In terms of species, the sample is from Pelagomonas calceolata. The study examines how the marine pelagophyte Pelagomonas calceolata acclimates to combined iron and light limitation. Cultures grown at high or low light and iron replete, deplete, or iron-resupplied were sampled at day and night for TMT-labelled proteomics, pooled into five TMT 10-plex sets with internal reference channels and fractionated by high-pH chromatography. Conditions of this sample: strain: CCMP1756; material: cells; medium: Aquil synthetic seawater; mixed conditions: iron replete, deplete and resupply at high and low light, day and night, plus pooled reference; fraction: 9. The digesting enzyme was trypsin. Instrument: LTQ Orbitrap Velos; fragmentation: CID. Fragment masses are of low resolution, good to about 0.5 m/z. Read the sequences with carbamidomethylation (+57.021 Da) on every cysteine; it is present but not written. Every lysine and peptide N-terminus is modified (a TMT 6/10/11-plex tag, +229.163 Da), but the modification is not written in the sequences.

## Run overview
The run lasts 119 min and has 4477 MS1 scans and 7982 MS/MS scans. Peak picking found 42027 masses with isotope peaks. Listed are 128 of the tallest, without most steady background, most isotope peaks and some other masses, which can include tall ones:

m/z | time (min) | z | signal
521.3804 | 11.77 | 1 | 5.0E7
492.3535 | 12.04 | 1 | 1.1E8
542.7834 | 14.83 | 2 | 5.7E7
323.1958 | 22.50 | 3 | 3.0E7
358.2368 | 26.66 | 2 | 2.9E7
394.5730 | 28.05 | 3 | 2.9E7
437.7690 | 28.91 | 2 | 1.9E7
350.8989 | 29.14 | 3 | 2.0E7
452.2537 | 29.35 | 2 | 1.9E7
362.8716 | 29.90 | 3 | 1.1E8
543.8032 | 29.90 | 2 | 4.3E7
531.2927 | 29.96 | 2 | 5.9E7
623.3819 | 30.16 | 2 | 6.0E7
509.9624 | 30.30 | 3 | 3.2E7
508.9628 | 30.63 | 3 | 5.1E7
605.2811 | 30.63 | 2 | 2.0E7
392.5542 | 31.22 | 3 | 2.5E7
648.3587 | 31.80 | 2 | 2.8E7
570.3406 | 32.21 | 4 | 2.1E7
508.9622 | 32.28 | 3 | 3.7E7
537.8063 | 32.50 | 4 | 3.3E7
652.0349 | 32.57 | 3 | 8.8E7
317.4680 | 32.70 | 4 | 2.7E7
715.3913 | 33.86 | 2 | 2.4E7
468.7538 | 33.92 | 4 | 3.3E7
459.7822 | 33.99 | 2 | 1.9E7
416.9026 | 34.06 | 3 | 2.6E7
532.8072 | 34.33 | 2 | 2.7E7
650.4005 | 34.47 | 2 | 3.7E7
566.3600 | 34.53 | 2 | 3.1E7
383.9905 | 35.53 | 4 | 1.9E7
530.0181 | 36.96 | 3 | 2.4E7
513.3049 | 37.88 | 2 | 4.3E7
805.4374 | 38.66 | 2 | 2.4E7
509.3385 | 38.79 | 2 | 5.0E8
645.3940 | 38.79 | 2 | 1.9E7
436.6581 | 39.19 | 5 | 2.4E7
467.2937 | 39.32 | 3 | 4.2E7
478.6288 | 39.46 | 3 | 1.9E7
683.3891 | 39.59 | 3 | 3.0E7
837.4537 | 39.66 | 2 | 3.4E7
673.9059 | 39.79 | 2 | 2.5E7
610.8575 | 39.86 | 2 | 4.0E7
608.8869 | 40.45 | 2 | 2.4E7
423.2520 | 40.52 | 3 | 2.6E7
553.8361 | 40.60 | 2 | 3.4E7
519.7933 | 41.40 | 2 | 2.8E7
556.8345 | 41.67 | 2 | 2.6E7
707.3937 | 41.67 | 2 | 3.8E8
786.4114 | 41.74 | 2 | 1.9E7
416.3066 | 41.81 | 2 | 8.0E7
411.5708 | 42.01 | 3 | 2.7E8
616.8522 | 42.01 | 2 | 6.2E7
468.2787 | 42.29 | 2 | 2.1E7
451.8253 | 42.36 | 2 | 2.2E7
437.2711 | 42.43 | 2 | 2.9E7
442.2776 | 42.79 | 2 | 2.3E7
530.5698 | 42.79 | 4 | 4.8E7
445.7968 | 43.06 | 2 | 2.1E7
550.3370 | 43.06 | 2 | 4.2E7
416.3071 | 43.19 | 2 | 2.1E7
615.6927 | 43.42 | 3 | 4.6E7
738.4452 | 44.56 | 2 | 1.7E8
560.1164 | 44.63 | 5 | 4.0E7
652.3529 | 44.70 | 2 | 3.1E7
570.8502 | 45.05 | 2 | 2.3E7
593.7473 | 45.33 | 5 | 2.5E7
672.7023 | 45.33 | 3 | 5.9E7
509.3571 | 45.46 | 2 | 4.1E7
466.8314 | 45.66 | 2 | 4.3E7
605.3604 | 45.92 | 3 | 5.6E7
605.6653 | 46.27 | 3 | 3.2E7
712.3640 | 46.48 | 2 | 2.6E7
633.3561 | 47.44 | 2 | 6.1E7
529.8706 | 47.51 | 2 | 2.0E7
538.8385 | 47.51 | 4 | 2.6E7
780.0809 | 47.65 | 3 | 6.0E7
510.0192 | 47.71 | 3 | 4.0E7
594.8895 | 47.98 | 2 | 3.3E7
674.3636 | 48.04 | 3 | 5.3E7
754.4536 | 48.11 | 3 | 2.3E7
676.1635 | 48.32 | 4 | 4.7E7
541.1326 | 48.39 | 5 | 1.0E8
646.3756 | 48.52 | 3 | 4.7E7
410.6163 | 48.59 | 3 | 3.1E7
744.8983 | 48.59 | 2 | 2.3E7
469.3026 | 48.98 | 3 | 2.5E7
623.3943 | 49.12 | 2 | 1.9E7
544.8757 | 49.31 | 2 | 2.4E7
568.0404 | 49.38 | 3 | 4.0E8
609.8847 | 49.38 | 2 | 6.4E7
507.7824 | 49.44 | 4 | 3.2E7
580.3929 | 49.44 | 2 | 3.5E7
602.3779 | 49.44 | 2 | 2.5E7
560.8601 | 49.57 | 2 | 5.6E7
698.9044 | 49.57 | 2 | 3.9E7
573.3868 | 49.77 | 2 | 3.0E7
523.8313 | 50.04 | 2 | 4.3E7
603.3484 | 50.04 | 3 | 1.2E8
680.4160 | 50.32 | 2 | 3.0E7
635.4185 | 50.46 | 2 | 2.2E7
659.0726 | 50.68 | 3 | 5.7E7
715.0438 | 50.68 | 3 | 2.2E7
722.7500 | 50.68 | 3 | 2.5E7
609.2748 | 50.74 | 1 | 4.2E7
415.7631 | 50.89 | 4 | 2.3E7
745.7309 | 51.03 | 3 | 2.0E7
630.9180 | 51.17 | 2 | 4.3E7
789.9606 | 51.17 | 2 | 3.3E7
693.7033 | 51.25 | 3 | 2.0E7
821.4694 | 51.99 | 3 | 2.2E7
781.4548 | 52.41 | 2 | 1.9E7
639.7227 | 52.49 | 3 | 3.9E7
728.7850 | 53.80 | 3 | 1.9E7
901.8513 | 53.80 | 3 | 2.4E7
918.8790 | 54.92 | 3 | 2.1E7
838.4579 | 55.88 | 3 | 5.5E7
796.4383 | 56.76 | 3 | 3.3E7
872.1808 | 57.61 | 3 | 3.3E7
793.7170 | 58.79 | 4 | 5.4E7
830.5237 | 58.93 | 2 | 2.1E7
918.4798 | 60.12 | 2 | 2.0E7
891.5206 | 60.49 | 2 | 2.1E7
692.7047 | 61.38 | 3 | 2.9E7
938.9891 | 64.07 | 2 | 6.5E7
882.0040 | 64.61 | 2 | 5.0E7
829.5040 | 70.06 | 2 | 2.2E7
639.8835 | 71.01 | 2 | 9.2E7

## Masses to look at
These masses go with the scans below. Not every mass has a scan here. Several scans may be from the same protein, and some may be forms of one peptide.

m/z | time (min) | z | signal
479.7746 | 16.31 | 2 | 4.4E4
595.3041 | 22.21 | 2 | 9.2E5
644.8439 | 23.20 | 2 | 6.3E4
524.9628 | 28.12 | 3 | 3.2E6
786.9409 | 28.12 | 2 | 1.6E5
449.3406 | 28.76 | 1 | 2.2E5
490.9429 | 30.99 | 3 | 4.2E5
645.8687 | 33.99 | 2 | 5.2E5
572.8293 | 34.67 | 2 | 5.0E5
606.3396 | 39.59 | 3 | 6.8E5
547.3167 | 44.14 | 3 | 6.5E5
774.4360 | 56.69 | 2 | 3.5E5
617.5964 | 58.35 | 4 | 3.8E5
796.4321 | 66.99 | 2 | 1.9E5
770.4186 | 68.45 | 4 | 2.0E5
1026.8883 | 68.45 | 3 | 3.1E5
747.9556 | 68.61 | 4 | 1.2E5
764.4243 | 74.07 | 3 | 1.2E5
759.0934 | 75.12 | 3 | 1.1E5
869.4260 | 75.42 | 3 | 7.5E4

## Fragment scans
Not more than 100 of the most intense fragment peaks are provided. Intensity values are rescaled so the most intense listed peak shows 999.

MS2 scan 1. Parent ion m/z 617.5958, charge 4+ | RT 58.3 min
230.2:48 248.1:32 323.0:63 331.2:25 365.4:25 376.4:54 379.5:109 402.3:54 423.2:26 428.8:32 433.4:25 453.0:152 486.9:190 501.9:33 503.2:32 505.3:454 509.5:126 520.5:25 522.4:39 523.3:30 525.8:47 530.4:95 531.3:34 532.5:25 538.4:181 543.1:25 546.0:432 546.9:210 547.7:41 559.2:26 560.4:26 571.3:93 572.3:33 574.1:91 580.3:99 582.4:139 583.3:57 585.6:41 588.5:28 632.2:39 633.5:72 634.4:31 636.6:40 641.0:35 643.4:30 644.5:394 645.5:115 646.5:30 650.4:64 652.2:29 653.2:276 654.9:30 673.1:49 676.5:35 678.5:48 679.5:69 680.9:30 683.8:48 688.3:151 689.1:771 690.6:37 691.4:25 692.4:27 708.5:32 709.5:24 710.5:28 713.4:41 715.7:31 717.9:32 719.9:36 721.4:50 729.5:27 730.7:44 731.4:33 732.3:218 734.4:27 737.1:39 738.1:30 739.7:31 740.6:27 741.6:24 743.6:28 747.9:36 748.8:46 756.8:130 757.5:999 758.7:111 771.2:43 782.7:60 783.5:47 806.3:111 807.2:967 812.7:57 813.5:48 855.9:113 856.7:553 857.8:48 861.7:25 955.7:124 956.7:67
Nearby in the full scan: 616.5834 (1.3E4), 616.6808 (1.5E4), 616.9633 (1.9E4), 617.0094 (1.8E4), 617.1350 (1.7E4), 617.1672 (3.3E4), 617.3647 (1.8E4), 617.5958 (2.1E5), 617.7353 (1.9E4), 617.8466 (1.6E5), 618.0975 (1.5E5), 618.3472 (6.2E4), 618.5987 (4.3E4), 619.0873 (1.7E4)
Identified fragments:
- y4, 520.5
- y5, 633.5
- y7²⁺, 453.0
- y9²⁺, 546.0
- y11²⁺, 653.2
- y12²⁺, 688.3
- y13³⁺, 505.3
- y15²⁺, 855.9
- y15³⁺, 571.3
- b1, 331.2
- b2, 402.3
- b3, 530.4
- b4, 644.5
- b5, 757.5
- b5²⁺, 379.5
- b7, 955.7
- b9²⁺, 582.4
- b18³⁺, 732.3
- b3 M+1, 531.3
- y5 M+1, 634.4
- b4 M+1, 645.5
- b7 M+1, 956.7
Candidate peptides:
- TAQNLVVHAVDADRDLVFVR [almost certain]
Protein: Large ribosomal subunit protein uL3m (PECAL_2P19830, A0A8J2SC03)

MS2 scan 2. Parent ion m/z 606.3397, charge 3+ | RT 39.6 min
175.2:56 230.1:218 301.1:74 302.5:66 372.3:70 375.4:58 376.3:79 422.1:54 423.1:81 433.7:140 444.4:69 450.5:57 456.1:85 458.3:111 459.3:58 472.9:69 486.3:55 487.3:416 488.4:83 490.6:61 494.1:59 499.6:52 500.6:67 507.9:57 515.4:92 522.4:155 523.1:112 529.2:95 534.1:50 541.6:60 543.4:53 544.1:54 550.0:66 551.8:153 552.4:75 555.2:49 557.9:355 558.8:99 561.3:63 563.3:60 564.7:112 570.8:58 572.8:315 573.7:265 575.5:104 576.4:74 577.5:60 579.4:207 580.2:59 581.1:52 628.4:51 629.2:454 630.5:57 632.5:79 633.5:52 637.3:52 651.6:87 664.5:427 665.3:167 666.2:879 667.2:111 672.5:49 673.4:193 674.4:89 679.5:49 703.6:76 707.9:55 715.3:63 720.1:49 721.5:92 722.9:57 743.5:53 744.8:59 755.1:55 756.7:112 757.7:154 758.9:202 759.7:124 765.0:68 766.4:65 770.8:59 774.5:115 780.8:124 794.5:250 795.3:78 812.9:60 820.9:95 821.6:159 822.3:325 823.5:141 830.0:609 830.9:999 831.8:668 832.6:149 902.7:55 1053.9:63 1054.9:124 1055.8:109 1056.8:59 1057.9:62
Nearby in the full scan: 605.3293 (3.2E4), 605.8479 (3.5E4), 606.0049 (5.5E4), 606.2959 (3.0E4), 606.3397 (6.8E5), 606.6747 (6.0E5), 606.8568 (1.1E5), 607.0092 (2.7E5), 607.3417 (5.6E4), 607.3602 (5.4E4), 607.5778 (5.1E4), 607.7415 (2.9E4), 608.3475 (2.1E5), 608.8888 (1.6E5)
Identified fragments:
- y1, 175.2
- y4, 561.3
- y7, 774.5
- y10²⁺, 666.2
- y12²⁺, 758.9
- b1, 301.1
- b2, 372.3
- b4²⁺, 423.1
- b5²⁺, 458.3
- b6²⁺, 522.4
- b7²⁺, 557.9
- b9²⁺, 629.2
- b10²⁺, 664.5
- b11²⁺, 757.7
- b12²⁺, 822.3
- b3 or y9²⁺, 487.3
Candidate peptides:
- AADKAQAAAAWER [almost certain]
Protein: Uncharacterized protein (PECAL_2P32150, A0A8J2WIK0)

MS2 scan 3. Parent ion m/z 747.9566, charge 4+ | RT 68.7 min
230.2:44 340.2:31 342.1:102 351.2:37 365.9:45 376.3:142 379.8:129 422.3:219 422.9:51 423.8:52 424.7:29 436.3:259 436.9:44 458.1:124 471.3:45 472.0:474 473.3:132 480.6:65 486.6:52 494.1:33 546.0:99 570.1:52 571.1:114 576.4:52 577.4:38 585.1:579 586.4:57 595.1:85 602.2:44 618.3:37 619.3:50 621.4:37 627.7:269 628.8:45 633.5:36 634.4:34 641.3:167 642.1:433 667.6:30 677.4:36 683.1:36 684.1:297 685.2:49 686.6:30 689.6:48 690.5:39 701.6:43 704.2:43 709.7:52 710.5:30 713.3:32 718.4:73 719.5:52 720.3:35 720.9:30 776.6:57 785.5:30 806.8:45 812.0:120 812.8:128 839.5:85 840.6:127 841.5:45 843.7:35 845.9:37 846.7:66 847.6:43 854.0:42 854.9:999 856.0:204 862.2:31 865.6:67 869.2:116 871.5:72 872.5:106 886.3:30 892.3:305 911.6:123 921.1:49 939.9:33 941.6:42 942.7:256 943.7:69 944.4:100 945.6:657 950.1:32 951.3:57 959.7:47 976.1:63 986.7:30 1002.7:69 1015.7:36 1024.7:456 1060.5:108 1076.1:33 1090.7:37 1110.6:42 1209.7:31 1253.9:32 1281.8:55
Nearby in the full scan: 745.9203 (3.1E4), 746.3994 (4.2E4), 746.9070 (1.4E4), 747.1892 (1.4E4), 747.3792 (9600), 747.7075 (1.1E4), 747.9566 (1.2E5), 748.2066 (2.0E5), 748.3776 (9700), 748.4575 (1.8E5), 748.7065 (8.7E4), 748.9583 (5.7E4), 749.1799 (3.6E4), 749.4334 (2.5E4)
Identified fragments:
- y1, 376.3
- y3, 846.7
- y4, 959.7
- y5, 1090.7
- y5²⁺, 546.0
- y6²⁺, 627.7
- y7²⁺, 684.1
- y10²⁺, 854.9
- b2, 701.6
- b3²⁺, 379.8
- b4, 871.5
- b4²⁺, 436.3
- b5²⁺, 472.0
- b7²⁺, 585.1
- b8, 1281.8
- b8²⁺, 641.3
- b11²⁺, 812.0
- b13²⁺, 950.1
- b5 or y4-NH3, 942.7
- y3 M+1, 847.6
Candidate peptides:
- KNGLAPEIPEDLYMLIKK [almost certain]
Protein: Small ribosomal subunit protein uS15 N-terminal domain-containing protein (PECAL_6P09610, A0A8J2T1K0)

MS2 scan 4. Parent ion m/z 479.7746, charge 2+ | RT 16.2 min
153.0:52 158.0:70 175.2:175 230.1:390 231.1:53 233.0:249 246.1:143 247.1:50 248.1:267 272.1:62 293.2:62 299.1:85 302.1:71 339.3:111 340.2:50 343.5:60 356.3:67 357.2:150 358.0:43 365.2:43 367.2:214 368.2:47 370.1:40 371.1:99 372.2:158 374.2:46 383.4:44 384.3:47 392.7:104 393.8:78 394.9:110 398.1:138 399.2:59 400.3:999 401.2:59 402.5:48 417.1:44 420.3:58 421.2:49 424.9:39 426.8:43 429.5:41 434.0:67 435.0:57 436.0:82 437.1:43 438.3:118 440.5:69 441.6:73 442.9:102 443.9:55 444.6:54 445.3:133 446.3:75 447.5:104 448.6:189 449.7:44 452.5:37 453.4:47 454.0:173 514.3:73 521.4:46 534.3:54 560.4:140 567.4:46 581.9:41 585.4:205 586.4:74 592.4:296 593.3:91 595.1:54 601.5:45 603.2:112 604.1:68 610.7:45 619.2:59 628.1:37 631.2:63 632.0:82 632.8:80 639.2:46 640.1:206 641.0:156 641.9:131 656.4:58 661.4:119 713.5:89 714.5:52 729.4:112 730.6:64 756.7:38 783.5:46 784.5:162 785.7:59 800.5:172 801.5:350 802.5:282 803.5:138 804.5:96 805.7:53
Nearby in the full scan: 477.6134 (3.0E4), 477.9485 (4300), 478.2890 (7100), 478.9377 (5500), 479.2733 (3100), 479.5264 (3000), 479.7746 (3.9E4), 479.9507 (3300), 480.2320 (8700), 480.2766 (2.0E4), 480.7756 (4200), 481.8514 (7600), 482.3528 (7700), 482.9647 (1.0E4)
Identified fragments:
- y1, 175.2
- y2, 246.1
- y4, 374.2
- y5, 445.3
- y6, 592.4
- b1, 367.2
- b2, 514.3
- b3, 585.4
- b4, 656.4
- b5, 713.5
- b6, 784.5
- b3-H2O, 567.4
- a1, 339.3
- b1 M+1, 368.2
- b3 M+1, 586.4
- y6 M+1, 593.3
- b5 M+1, 714.5
- b6 M+1, 785.7
Candidate peptides:
- HFAAGAR [more likely than not]
Protein: SGNH domain-containing protein (PECAL_6P19620, A0A8J2T381), if the peptide is right

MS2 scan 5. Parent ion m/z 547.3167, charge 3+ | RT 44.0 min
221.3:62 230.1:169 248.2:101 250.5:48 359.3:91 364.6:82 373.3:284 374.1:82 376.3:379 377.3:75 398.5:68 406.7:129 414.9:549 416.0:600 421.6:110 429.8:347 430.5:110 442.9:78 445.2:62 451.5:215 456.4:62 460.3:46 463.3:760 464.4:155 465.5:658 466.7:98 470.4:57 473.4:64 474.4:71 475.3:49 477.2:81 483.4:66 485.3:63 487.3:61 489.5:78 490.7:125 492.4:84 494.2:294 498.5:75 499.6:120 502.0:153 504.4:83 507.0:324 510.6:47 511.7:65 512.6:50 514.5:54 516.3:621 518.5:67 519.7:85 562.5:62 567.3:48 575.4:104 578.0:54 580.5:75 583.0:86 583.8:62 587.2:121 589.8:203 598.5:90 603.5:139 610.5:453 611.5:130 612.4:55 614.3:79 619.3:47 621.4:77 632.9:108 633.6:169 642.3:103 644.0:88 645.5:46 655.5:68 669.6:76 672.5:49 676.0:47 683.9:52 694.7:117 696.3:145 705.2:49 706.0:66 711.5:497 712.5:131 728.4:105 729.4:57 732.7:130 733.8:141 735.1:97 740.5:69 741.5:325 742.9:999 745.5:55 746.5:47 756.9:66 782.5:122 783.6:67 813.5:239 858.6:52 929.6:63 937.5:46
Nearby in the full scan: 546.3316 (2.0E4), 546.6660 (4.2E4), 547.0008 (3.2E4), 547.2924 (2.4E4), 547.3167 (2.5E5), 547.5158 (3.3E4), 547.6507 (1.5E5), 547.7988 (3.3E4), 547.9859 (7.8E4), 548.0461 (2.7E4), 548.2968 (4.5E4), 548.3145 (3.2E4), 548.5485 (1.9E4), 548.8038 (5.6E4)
Identified fragments:
- y1, 376.3
- y2, 463.3
- y3, 610.5
- y4, 711.5
- y5, 782.5
- b4, 745.5
- b4²⁺, 373.3
- b5, 858.6
- b5²⁺, 429.8
- b6, 929.6
- b6²⁺, 465.5
- b8²⁺, 589.8
- b9²⁺, 632.9
- y1-NH3, 359.3
- b4-NH3, 728.4
- b7-H2O²⁺, 507.0
- a3, 603.5
- y1 M+1, 377.3
- y2 M+1, 464.4
- y3 M+1, 611.5
- y4 M+1, 712.5
- b4-NH3 M+1, 729.4
- y5 M+1, 783.6
Candidate peptides:
- RNMNLATFSK [almost certain]
Protein: glutamate--tRNA ligase (PECAL_4P09090, A0A8J2SSU1)

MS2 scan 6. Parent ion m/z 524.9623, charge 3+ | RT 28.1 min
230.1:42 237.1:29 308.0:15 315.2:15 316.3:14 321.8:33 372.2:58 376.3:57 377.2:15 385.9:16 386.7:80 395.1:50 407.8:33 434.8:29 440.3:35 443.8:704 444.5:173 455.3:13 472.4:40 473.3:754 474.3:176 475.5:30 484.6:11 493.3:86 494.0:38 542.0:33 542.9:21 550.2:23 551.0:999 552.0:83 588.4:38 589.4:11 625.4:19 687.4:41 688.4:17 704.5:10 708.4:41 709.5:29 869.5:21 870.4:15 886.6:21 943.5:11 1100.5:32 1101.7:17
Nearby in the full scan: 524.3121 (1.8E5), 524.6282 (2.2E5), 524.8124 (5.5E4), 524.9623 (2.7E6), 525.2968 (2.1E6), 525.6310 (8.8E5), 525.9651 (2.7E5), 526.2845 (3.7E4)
Identified fragments:
- y1, 376.3
- y2, 473.3
- y2²⁺, 237.1
- y3, 588.4
- y4, 687.4
- b4²⁺, 321.8
- b5²⁺, 386.7
- b6, 886.6
- b6²⁺, 443.8
- b7²⁺, 493.3
- b8, 1100.5
- b8²⁺, 551.0
- b2-NH3, 440.3
- b6-NH3, 869.5
- b6-H2O²⁺, 434.8
- y1 M+1, 377.2
- y2 M+1, 474.3
- y3 M+1, 589.4
- y4 M+1, 688.4
- b8 M+1, 1101.7
Candidate peptides:
- RAANEDVDPK [almost certain]
Protein: MPN domain-containing protein (PECAL_3P25590, A0A8J2SS07)

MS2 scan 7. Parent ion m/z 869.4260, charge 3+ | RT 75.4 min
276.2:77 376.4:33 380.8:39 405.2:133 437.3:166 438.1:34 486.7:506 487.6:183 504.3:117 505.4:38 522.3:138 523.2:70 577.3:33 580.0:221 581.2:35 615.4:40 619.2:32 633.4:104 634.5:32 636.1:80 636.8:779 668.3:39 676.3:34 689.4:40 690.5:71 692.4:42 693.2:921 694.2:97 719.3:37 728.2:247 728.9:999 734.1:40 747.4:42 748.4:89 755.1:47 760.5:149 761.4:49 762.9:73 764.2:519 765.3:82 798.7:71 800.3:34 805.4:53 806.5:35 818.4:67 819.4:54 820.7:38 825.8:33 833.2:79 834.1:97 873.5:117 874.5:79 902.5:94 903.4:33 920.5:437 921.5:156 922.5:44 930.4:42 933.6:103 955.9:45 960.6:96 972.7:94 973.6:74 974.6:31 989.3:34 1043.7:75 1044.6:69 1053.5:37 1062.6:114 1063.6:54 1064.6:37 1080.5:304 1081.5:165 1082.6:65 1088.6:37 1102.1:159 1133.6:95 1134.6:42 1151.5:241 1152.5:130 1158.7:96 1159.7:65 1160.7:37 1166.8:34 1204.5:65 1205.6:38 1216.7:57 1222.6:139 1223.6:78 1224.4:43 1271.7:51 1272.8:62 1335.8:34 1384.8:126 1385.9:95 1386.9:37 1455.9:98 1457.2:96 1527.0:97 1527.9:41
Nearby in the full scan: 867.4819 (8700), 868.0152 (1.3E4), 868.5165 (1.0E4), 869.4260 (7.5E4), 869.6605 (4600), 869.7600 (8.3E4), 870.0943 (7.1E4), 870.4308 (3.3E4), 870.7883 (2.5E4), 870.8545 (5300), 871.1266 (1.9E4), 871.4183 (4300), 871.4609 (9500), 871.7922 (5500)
Identified fragments:
- y2, 276.2
- y3, 405.2
- y4, 504.3
- y5, 633.4
- y6, 748.4
- y8, 920.5
- y9, 1080.5
- y10, 1151.5
- y11, 1222.6
- y12, 1335.8
- y12²⁺, 668.3
- b4, 689.4
- b5, 760.5
- b6, 873.5
- b6²⁺, 437.3
- b7, 972.7
- b7²⁺, 486.7
- b9, 1158.7
- b9²⁺, 580.0
- b10, 1271.7
- b11, 1384.8
- b11²⁺, 693.2
- b12, 1455.9
- b13, 1527.0
- b13²⁺, 764.2
- b21²⁺, 1216.7
- y5-H2O, 615.4
- y8-H2O, 902.5
- y9-H2O, 1062.6
- y10-H2O, 1133.6
- y11-H2O, 1204.5
- y4 M+1, 505.4
- y5 M+1, 634.5
- b5 M+1, 761.4
- b6 M+1, 874.5
- y8 M+1, 921.5
- b7 M+1, 973.6
- y9 M+1, 1081.5
- y10-H2O M+1, 1134.6
- y10 M+1, 1152.5
- b9 M+1, 1159.7
- y11-H2O M+1, 1205.6
- y11 M+1, 1223.6
- b11 M+1, 1385.9
- b13 M+1, 1527.9
Candidate peptides:
- CVAEALVADLLAACGDDEVETR [almost certain]
Protein: Uncharacterized protein (PECAL_6P05300, A0A8J2T072)

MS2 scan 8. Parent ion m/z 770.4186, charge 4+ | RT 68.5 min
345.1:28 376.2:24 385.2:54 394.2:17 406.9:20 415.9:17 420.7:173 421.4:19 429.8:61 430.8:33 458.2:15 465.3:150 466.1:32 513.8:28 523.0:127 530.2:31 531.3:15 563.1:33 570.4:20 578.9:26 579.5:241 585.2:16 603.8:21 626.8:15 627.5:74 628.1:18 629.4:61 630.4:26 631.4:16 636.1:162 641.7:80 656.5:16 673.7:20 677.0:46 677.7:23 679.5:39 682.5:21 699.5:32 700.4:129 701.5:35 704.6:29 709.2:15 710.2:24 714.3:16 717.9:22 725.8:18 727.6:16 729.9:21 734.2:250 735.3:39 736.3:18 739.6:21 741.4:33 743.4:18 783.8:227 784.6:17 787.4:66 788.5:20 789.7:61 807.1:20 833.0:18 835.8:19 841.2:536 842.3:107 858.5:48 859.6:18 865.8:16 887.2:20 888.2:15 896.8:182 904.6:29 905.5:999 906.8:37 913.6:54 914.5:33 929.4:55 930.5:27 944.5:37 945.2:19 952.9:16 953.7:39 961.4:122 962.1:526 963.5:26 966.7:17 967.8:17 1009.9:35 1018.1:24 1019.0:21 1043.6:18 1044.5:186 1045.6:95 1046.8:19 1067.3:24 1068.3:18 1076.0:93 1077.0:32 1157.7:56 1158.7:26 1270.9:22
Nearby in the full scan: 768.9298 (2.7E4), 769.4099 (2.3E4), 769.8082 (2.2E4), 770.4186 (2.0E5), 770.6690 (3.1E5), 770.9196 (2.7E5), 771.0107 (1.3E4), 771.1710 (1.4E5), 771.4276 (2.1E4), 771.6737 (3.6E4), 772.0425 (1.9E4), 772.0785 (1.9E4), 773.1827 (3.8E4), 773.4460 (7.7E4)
Identified fragments:
- y11²⁺, 734.2
- y12²⁺, 783.8
- y13²⁺, 841.2
- y14²⁺, 905.5
- y15²⁺, 961.4
- y15³⁺, 641.7
- y16²⁺, 1018.1
- y17²⁺, 1076.0
- b3, 530.2
- b4, 629.4
- b5, 700.4
- b6, 787.4
- b7, 858.5
- b8, 929.4
- b8²⁺, 465.3
- b9, 1044.5
- b10, 1157.7
- b10²⁺, 579.5
- b16²⁺, 913.6
- y12³⁺ or b9²⁺, 523.0
- b3 M+1, 531.3
- b4 M+1, 630.4
- b5 M+1, 701.5
- b6 M+1, 788.5
- b7 M+1, 859.6
- b8 M+1, 930.5
- b9 M+1, 1045.6
- b10 M+1, 1158.7
Candidate peptides:
- QGDVASAADILQDVNVETYGALSKR [almost certain]
Protein: PCI domain-containing protein (PCAL00307_LOCUS16689, A0A7S4A230)

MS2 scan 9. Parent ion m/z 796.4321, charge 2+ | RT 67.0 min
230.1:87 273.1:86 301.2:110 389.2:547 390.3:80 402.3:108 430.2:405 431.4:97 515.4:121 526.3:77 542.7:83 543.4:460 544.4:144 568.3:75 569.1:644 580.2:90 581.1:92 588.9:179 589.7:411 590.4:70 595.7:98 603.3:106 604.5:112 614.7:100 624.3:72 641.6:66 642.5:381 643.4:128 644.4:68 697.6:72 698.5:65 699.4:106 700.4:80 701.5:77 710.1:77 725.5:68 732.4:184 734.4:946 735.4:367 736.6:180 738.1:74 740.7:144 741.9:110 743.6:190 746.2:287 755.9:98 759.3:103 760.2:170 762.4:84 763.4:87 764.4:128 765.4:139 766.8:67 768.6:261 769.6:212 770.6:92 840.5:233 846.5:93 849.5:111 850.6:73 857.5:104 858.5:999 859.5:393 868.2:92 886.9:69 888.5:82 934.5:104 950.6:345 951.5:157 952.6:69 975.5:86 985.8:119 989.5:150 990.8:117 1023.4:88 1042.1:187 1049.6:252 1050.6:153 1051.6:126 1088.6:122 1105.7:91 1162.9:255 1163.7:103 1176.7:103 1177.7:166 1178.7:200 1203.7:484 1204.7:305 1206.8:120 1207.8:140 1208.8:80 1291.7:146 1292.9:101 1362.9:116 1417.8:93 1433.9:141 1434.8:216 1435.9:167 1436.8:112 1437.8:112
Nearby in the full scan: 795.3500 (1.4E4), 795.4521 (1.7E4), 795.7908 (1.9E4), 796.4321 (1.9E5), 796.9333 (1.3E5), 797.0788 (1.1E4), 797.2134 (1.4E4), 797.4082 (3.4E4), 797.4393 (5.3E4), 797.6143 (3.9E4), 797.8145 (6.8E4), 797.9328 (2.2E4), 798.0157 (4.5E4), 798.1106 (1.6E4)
Identified fragments:
- y3, 389.2
- y5, 603.3
- y6, 734.4
- y7, 849.5
- y8, 950.6
- y9, 1049.6
- y11, 1291.7
- b1, 301.2
- b2, 430.2
- b3, 543.4
- b4, 642.5
- b5, 743.6
- b6, 858.5
- b7, 989.5
- b8, 1088.6
- b9, 1203.7
- b11, 1417.8
- b3-NH3, 526.3
- b4-H2O, 624.3
- b5-H2O, 725.5
- b6-H2O, 840.5
- a1, 273.1
- a2, 402.3
- a3, 515.4
- y3 M+1, 390.3
- b2 M+1, 431.4
- b3 M+1, 544.4
- b4 M+1, 643.4
- y6 M+1, 735.4
- y7 M+1, 850.6
- b6 M+1, 859.5
- y8 M+1, 951.5
- y9 M+1, 1050.6
- b9 M+1, 1204.7
Candidate peptides:
- AELVTDMVDLTR [almost certain]
Protein: glutamate--tRNA ligase (PECAL_4P09090, A0A8J2SSU1)

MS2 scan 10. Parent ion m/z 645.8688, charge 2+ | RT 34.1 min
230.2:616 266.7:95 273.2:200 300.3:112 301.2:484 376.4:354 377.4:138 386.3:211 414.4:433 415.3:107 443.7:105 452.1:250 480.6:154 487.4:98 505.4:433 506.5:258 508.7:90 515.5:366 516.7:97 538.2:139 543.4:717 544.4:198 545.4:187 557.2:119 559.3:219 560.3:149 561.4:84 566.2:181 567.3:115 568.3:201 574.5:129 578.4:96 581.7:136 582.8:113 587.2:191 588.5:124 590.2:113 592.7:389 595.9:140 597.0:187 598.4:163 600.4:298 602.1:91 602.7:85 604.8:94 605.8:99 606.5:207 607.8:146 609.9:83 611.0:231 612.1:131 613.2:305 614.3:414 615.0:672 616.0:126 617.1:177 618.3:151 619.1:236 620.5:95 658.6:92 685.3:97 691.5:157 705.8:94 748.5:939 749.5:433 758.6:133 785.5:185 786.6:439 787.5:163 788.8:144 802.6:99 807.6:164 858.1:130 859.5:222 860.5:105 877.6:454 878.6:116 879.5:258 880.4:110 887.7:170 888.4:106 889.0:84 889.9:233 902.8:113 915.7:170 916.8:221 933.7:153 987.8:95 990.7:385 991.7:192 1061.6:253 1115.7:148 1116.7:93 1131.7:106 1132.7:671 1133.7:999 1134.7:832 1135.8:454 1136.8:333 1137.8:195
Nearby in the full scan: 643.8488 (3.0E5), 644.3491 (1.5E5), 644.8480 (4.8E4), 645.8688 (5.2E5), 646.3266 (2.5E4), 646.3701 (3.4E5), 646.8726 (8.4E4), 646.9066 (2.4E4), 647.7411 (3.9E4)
Identified fragments:
- y1, 376.4
- y2, 505.4
- y4, 691.5
- y5, 748.5
- y6, 877.6
- y7, 990.7
- b1, 301.2
- b2, 414.4
- b3, 543.4
- b4, 600.4
- b6, 786.6
- y6-H2O, 859.5
- a1, 273.2
- a2, 386.3
- a3, 515.5
- b2 M+1, 415.3
- b3 M+1, 544.4
- y5 M+1, 749.5
- b6 M+1, 787.5
- y6 M+1, 878.6
- y7 M+1, 991.7
Candidate peptides:
- ALEGGEEK [almost certain]
Protein: Uncharacterized protein (PECAL_4P19710, A0A8J2SQ81)

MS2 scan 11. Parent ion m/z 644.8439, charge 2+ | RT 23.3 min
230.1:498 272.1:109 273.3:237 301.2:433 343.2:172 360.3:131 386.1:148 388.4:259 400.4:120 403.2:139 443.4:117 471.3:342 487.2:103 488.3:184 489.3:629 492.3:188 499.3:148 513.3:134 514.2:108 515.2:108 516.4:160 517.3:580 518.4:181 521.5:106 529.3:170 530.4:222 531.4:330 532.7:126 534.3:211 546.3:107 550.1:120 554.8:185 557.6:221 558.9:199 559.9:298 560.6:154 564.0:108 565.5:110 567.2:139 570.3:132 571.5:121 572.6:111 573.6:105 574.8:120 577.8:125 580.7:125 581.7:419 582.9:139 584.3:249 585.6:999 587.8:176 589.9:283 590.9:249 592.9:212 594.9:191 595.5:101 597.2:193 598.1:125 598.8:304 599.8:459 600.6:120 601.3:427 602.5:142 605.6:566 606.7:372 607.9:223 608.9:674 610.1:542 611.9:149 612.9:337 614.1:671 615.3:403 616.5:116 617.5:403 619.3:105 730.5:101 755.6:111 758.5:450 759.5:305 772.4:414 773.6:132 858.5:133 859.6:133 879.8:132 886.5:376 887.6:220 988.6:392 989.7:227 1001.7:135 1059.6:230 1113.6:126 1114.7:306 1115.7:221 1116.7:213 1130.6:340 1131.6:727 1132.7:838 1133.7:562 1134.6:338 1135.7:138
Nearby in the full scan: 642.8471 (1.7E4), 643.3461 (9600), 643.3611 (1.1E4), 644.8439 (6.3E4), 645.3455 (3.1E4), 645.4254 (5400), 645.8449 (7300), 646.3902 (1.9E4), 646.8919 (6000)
Identified fragments:
- y3, 403.2
- y4, 531.4
- y6, 772.4
- y8, 988.6
- b1, 301.2
- b2, 388.4
- b3, 517.3
- b5, 758.5
- b6, 886.5
- b8, 1114.7
- b3-H2O, 499.3
- a1, 273.3
- a2, 360.3
- a3, 489.3
- b3 M+1, 518.4
- y6 M+1, 773.6
- b6 M+1, 887.6
- y8 M+1, 989.7
- b8 M+1, 1115.7
Candidate peptides:
- ASEQLQNNR [more likely than not]
Protein: Uncharacterized protein (PECAL_6P03500, A0A8J2T1F8), if the peptide is right

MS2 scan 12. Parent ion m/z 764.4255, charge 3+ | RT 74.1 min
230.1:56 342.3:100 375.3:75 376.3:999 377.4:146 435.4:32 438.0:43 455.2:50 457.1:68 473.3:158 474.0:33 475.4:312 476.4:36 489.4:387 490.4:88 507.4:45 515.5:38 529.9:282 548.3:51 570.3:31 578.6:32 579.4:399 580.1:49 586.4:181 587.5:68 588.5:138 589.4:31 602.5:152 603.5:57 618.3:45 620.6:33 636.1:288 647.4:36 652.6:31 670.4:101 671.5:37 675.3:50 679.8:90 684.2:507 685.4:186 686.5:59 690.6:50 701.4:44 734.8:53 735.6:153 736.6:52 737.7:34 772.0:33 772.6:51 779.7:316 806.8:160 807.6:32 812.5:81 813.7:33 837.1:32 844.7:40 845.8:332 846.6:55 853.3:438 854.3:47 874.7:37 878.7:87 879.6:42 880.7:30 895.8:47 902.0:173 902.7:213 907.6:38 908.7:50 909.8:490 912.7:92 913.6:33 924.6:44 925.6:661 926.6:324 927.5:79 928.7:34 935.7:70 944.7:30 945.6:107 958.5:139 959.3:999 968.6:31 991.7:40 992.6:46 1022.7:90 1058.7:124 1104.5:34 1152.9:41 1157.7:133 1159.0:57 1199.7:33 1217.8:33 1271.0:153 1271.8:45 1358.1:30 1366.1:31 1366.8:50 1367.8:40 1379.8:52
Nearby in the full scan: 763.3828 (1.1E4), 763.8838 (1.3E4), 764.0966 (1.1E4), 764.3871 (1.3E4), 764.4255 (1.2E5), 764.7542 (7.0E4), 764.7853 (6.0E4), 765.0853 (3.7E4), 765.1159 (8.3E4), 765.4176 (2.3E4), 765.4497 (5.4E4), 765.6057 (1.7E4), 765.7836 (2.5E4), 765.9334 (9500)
Identified fragments:
- y1, 376.3
- y2, 489.4
- y3, 602.5
- y4²⁺, 375.3
- y5, 912.7
- y9, 1366.8
- y9²⁺, 684.2
- y12²⁺, 853.3
- y14²⁺, 945.6
- b4, 586.4
- b5²⁺, 342.3
- b6, 812.5
- b7, 925.6
- b8, 1022.7
- b11, 1379.8
- b12²⁺, 772.0
- b13²⁺, 845.8
- b14²⁺, 902.0
- b15²⁺, 958.5
- b7-H2O, 907.6
- y1 M+1, 377.4
- y2 M+1, 490.4
- b4 M+1, 587.5
- y3 M+1, 603.5
- b6 M+1, 813.7
- y5 M+1, 913.6
- b7 M+1, 926.6
- y9 M+1, 1367.8
Candidate peptides:
- N[Deamidated]GLAPEIPEDLYM[Oxidation]LIK [highly likely]
Protein: Small ribosomal subunit protein uS15 N-terminal domain-containing protein (PECAL_6P09610, A0A8J2T1K0)

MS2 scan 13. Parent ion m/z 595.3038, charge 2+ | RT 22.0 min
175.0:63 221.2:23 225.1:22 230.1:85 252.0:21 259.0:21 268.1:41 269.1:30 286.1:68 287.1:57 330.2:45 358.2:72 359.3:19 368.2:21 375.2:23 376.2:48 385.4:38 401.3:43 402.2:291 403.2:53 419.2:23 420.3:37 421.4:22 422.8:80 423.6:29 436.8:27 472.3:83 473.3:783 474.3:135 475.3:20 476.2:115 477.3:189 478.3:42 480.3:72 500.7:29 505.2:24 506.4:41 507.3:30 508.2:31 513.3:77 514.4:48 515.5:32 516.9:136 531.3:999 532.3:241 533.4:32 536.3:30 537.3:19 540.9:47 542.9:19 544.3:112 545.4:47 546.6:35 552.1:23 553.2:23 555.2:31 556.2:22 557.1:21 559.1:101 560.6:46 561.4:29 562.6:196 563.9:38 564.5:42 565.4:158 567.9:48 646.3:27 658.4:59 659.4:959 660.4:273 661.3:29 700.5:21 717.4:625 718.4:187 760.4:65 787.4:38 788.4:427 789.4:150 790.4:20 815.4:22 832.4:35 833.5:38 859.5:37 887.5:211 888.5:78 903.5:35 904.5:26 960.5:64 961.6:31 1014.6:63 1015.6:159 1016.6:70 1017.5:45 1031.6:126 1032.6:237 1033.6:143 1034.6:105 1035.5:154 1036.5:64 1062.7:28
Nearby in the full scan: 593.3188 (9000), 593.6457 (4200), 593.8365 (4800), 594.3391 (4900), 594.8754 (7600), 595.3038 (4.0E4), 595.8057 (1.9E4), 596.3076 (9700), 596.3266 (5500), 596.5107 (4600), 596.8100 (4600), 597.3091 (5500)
Identified fragments:
- y3, 402.2
- y4, 531.3
- y5, 646.3
- y6, 717.4
- y7, 832.4
- y8, 903.5
- b2, 358.2
- b3, 473.3
- b4, 544.3
- b5, 659.4
- b6, 788.4
- b7, 887.5
- b8, 1015.6
- y4-H2O, 513.3
- y7-NH3, 815.4
- b2 M+1, 359.3
- y3 M+1, 403.2
- b3 M+1, 474.3
- y4 M+1, 532.3
- b4 M+1, 545.4
- b5 M+1, 660.4
- y6 M+1, 718.4
- b6 M+1, 789.4
- b7 M+1, 888.5
- b8 M+1, 1016.6
Candidate peptides:
- GADADEVQR [almost certain]
Protein: glutamate--tRNA ligase (PECAL_4P09090, A0A8J2SSU1)

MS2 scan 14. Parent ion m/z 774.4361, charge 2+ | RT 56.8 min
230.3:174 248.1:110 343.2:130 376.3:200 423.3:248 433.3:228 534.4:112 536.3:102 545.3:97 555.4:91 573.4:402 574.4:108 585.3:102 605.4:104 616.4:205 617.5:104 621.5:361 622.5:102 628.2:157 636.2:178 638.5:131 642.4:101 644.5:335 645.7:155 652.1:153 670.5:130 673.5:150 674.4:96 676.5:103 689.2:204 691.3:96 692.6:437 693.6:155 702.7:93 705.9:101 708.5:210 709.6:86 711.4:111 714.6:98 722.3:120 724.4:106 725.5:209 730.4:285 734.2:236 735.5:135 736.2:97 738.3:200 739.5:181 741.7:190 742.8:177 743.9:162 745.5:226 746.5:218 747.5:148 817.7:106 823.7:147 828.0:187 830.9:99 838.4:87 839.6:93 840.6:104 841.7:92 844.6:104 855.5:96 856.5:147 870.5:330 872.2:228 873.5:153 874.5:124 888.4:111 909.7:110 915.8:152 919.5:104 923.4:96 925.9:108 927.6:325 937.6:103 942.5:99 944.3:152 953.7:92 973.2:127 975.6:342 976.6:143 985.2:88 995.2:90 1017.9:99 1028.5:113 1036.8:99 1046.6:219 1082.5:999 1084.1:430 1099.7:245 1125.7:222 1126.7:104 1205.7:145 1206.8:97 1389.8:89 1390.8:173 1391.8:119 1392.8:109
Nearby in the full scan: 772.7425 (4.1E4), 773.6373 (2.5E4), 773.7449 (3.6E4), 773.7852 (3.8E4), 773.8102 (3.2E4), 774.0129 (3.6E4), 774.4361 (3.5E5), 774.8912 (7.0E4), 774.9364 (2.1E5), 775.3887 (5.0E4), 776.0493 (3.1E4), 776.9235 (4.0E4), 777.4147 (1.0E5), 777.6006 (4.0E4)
Identified fragments:
- y3, 423.3
- y6, 708.5
- y9, 975.6
- y11, 1205.7
- b1, 343.2
- b3, 573.4
- b4, 670.5
- b6, 840.6
- b7, 953.7
- b9, 1125.7
- b3-H2O, 555.4
- a3, 545.3
- a4, 642.4
- b3 M+1, 574.4
- y6 M+1, 709.6
- y9 M+1, 976.6
- b9 M+1, 1126.7
- y11 M+1, 1206.8
Candidate peptides:
- LTEPVALGDTFR [about even]
Protein: Uncharacterized protein (PECAL_1P14130, A0A8J2S5S3), if the peptide is right

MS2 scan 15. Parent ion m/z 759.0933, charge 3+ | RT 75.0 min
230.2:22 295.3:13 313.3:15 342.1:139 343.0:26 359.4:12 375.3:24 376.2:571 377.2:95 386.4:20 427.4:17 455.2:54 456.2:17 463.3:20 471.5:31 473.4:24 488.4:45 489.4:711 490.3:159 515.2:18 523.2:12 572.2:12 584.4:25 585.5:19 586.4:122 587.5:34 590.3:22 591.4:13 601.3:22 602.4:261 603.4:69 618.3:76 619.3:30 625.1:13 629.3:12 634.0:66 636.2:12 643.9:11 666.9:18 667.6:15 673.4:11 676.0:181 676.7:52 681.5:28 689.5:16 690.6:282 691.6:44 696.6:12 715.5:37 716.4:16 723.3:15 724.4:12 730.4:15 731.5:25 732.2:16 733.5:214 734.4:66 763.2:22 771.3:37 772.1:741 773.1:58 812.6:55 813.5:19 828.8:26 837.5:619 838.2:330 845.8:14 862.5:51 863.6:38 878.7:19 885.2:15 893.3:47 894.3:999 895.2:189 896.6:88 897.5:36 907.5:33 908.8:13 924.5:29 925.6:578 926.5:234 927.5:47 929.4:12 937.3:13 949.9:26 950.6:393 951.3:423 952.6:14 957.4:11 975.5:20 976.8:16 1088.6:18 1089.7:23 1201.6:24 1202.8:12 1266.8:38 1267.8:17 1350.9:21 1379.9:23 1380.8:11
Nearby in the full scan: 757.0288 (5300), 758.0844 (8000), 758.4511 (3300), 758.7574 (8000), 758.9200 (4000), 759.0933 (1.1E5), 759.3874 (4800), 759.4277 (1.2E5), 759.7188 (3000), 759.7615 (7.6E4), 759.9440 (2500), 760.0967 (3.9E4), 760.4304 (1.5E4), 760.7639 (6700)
Compared with scan 12, this peptide measures about 16.00 Da lighter. Recurring here: scan 12's b4, b6, b7, b12²⁺, y1, y2 and y3. Moved by the same mass, divided by the ion's charge: that scan's b13²⁺ to 837.5, b14²⁺ to 894.3, b15²⁺ to 950.6, y5 to 896.6, y9 to 1350.9.
Identified fragments:
- y1, 376.2
- y2, 489.4
- y3, 602.4
- y4, 733.5
- y5, 896.6
- y9, 1350.9
- y9²⁺, 676.0
- b4, 586.4
- b6, 812.6
- b7, 925.6
- b10, 1266.8
- b10²⁺, 634.0
- b11²⁺, 690.6
- b12²⁺, 772.1
- b13²⁺, 837.5
- b14²⁺, 894.3
- b15²⁺, 950.6
- y3-H2O, 584.4
- y4-H2O, 715.5
- b7-H2O, 907.5
- b11-H2O²⁺, 681.5
- y1 M+1, 377.2
- y2 M+1, 490.3
- b4 M+1, 587.5
- y3 M+1, 603.4
- y4-H2O M+1, 716.4
- y4 M+1, 734.4
- b6 M+1, 813.5
- b7 M+1, 926.5
- b10 M+1, 1267.8
Candidate peptides:
- N[Deamidated]GLAPEIPEDLYMLIK [highly likely]
Protein: Small ribosomal subunit protein uS15 N-terminal domain-containing protein (PECAL_6P09610, A0A8J2T1K0)

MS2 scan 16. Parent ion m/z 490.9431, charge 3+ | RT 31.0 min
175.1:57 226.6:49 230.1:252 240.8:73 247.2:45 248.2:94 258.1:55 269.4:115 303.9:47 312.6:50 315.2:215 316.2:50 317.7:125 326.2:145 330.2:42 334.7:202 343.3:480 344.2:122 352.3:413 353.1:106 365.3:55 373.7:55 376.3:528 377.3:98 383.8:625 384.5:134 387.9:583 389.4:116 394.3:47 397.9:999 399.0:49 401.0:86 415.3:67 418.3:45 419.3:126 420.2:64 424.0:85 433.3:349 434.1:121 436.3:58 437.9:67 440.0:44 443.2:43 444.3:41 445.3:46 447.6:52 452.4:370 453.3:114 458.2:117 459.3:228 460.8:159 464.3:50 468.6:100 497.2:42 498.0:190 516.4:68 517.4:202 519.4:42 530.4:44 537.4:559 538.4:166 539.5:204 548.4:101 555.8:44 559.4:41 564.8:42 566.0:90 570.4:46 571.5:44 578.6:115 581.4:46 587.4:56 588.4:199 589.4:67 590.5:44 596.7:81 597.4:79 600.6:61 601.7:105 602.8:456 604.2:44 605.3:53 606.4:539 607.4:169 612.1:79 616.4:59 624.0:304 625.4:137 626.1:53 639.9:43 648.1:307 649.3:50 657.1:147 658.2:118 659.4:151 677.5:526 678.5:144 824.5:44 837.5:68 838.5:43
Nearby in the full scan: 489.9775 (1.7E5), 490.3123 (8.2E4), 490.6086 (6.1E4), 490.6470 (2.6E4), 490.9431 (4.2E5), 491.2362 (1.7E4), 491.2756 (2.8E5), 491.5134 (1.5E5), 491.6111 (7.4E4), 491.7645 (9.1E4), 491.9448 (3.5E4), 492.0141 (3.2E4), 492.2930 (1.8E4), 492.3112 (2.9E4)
Identified fragments:
- y1, 376.3
- y3, 606.4
- y4, 677.5
- y5, 837.5
- y5²⁺, 419.3
- y8²⁺, 564.8
- b1, 343.3
- b3, 537.4
- b3²⁺, 269.4
- b4²⁺, 317.7
- b5²⁺, 397.9
- b6²⁺, 433.3
- b7²⁺, 498.0
- b8²⁺, 548.4
- y3-H2O, 588.4
- y4-H2O, 659.4
- b3-H2O, 519.4
- b8-H2O²⁺, 539.5
- a1, 315.2
- a2, 452.4
- y1 M+1, 377.3
- b3 M+1, 538.4
- y3 M+1, 607.4
- y4 M+1, 678.5
- y5 M+1, 838.5
Candidate peptides:
- LHGPCAETK [almost certain]
Protein: Uncharacterized protein (PECAL_4P19710, A0A8J2SQ81)

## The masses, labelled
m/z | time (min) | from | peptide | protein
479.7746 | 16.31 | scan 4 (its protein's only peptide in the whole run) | HFAAGAR (uncertain) | SGNH domain-containing protein (A0A8J2T381), if the peptide is right (rests on one peptide)
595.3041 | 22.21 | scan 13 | GADADEVQR | glutamate--tRNA ligase (A0A8J2SSU1)
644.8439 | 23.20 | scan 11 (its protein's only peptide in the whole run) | ASEQLQNNR (uncertain) | Uncharacterized protein (A0A8J2T1F8), if the peptide is right (rests on one peptide)
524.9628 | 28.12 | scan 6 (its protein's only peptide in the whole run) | RAANEDVDPK | MPN domain-containing protein (A0A8J2SS07) (rests on one peptide)
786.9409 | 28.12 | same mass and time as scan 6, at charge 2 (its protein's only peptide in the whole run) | RAANEDVDPK | MPN domain-containing protein (A0A8J2SS07) (rests on one peptide)
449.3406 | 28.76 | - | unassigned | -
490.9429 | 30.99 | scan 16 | LHGPCAETK | Uncharacterized protein (A0A8J2SQ81)
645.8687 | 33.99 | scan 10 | ALEGGEEK | Uncharacterized protein (A0A8J2SQ81)
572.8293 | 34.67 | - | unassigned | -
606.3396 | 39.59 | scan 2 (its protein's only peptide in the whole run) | AADKAQAAAAWER | Uncharacterized protein (A0A8J2WIK0) (rests on one peptide)
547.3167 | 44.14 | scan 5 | RNMNLATFSK | glutamate--tRNA ligase (A0A8J2SSU1)
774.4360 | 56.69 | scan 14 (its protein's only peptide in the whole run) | LTEPVALGDTFR (uncertain) | Uncharacterized protein (A0A8J2S5S3), if the peptide is right (rests on one peptide)
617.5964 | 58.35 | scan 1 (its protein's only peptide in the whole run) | TAQNLVVHAVDADRDLVFVR | Large ribosomal subunit protein uL3m (A0A8J2SC03) (rests on one peptide)
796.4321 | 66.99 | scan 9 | AELVTDMVDLTR | glutamate--tRNA ligase (A0A8J2SSU1)
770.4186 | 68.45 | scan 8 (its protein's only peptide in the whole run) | QGDVASAADILQDVNVETYGALSKR | PCI domain-containing protein (A0A7S4A230) (rests on one peptide)
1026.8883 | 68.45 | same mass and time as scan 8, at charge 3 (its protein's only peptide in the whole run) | QGDVASAADILQDVNVETYGALSKR | PCI domain-containing protein (A0A7S4A230) (rests on one peptide)
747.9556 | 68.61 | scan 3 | KNGLAPEIPEDLYMLIKK | Small ribosomal subunit protein uS15 N-terminal domain-containing protein (A0A8J2T1K0)
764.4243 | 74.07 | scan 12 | N[Deamidated]GLAPEIPEDLYM[Oxidation]LIK | Small ribosomal subunit protein uS15 N-terminal domain-containing protein (A0A8J2T1K0)
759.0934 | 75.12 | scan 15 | N[Deamidated]GLAPEIPEDLYMLIK | Small ribosomal subunit protein uS15 N-terminal domain-containing protein (A0A8J2T1K0)
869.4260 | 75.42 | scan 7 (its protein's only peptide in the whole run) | CVAEALVADLLAACGDDEVETR | Uncharacterized protein (A0A8J2T072) (rests on one peptide)

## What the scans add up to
- Scans 3, 12 and 15: 2 peptides of Small ribosomal subunit protein uS15 N-terminal domain-containing protein (PECAL_6P09610, A0A8J2T1K0). These scans cover residues 77-94 of its 140 residues.
- Scans 5, 9 and 13: 3 peptides of glutamate--tRNA ligase (PECAL_4P09090, A0A8J2SSU1). These scans cover residues 196-204, 434-445 and 604-613 of its 642 residues.
- Scans 10 and 16: 2 peptides of Uncharacterized protein (PECAL_4P19710, A0A8J2SQ81). These scans cover residues 144-152 and 423-430 of its 442 residues.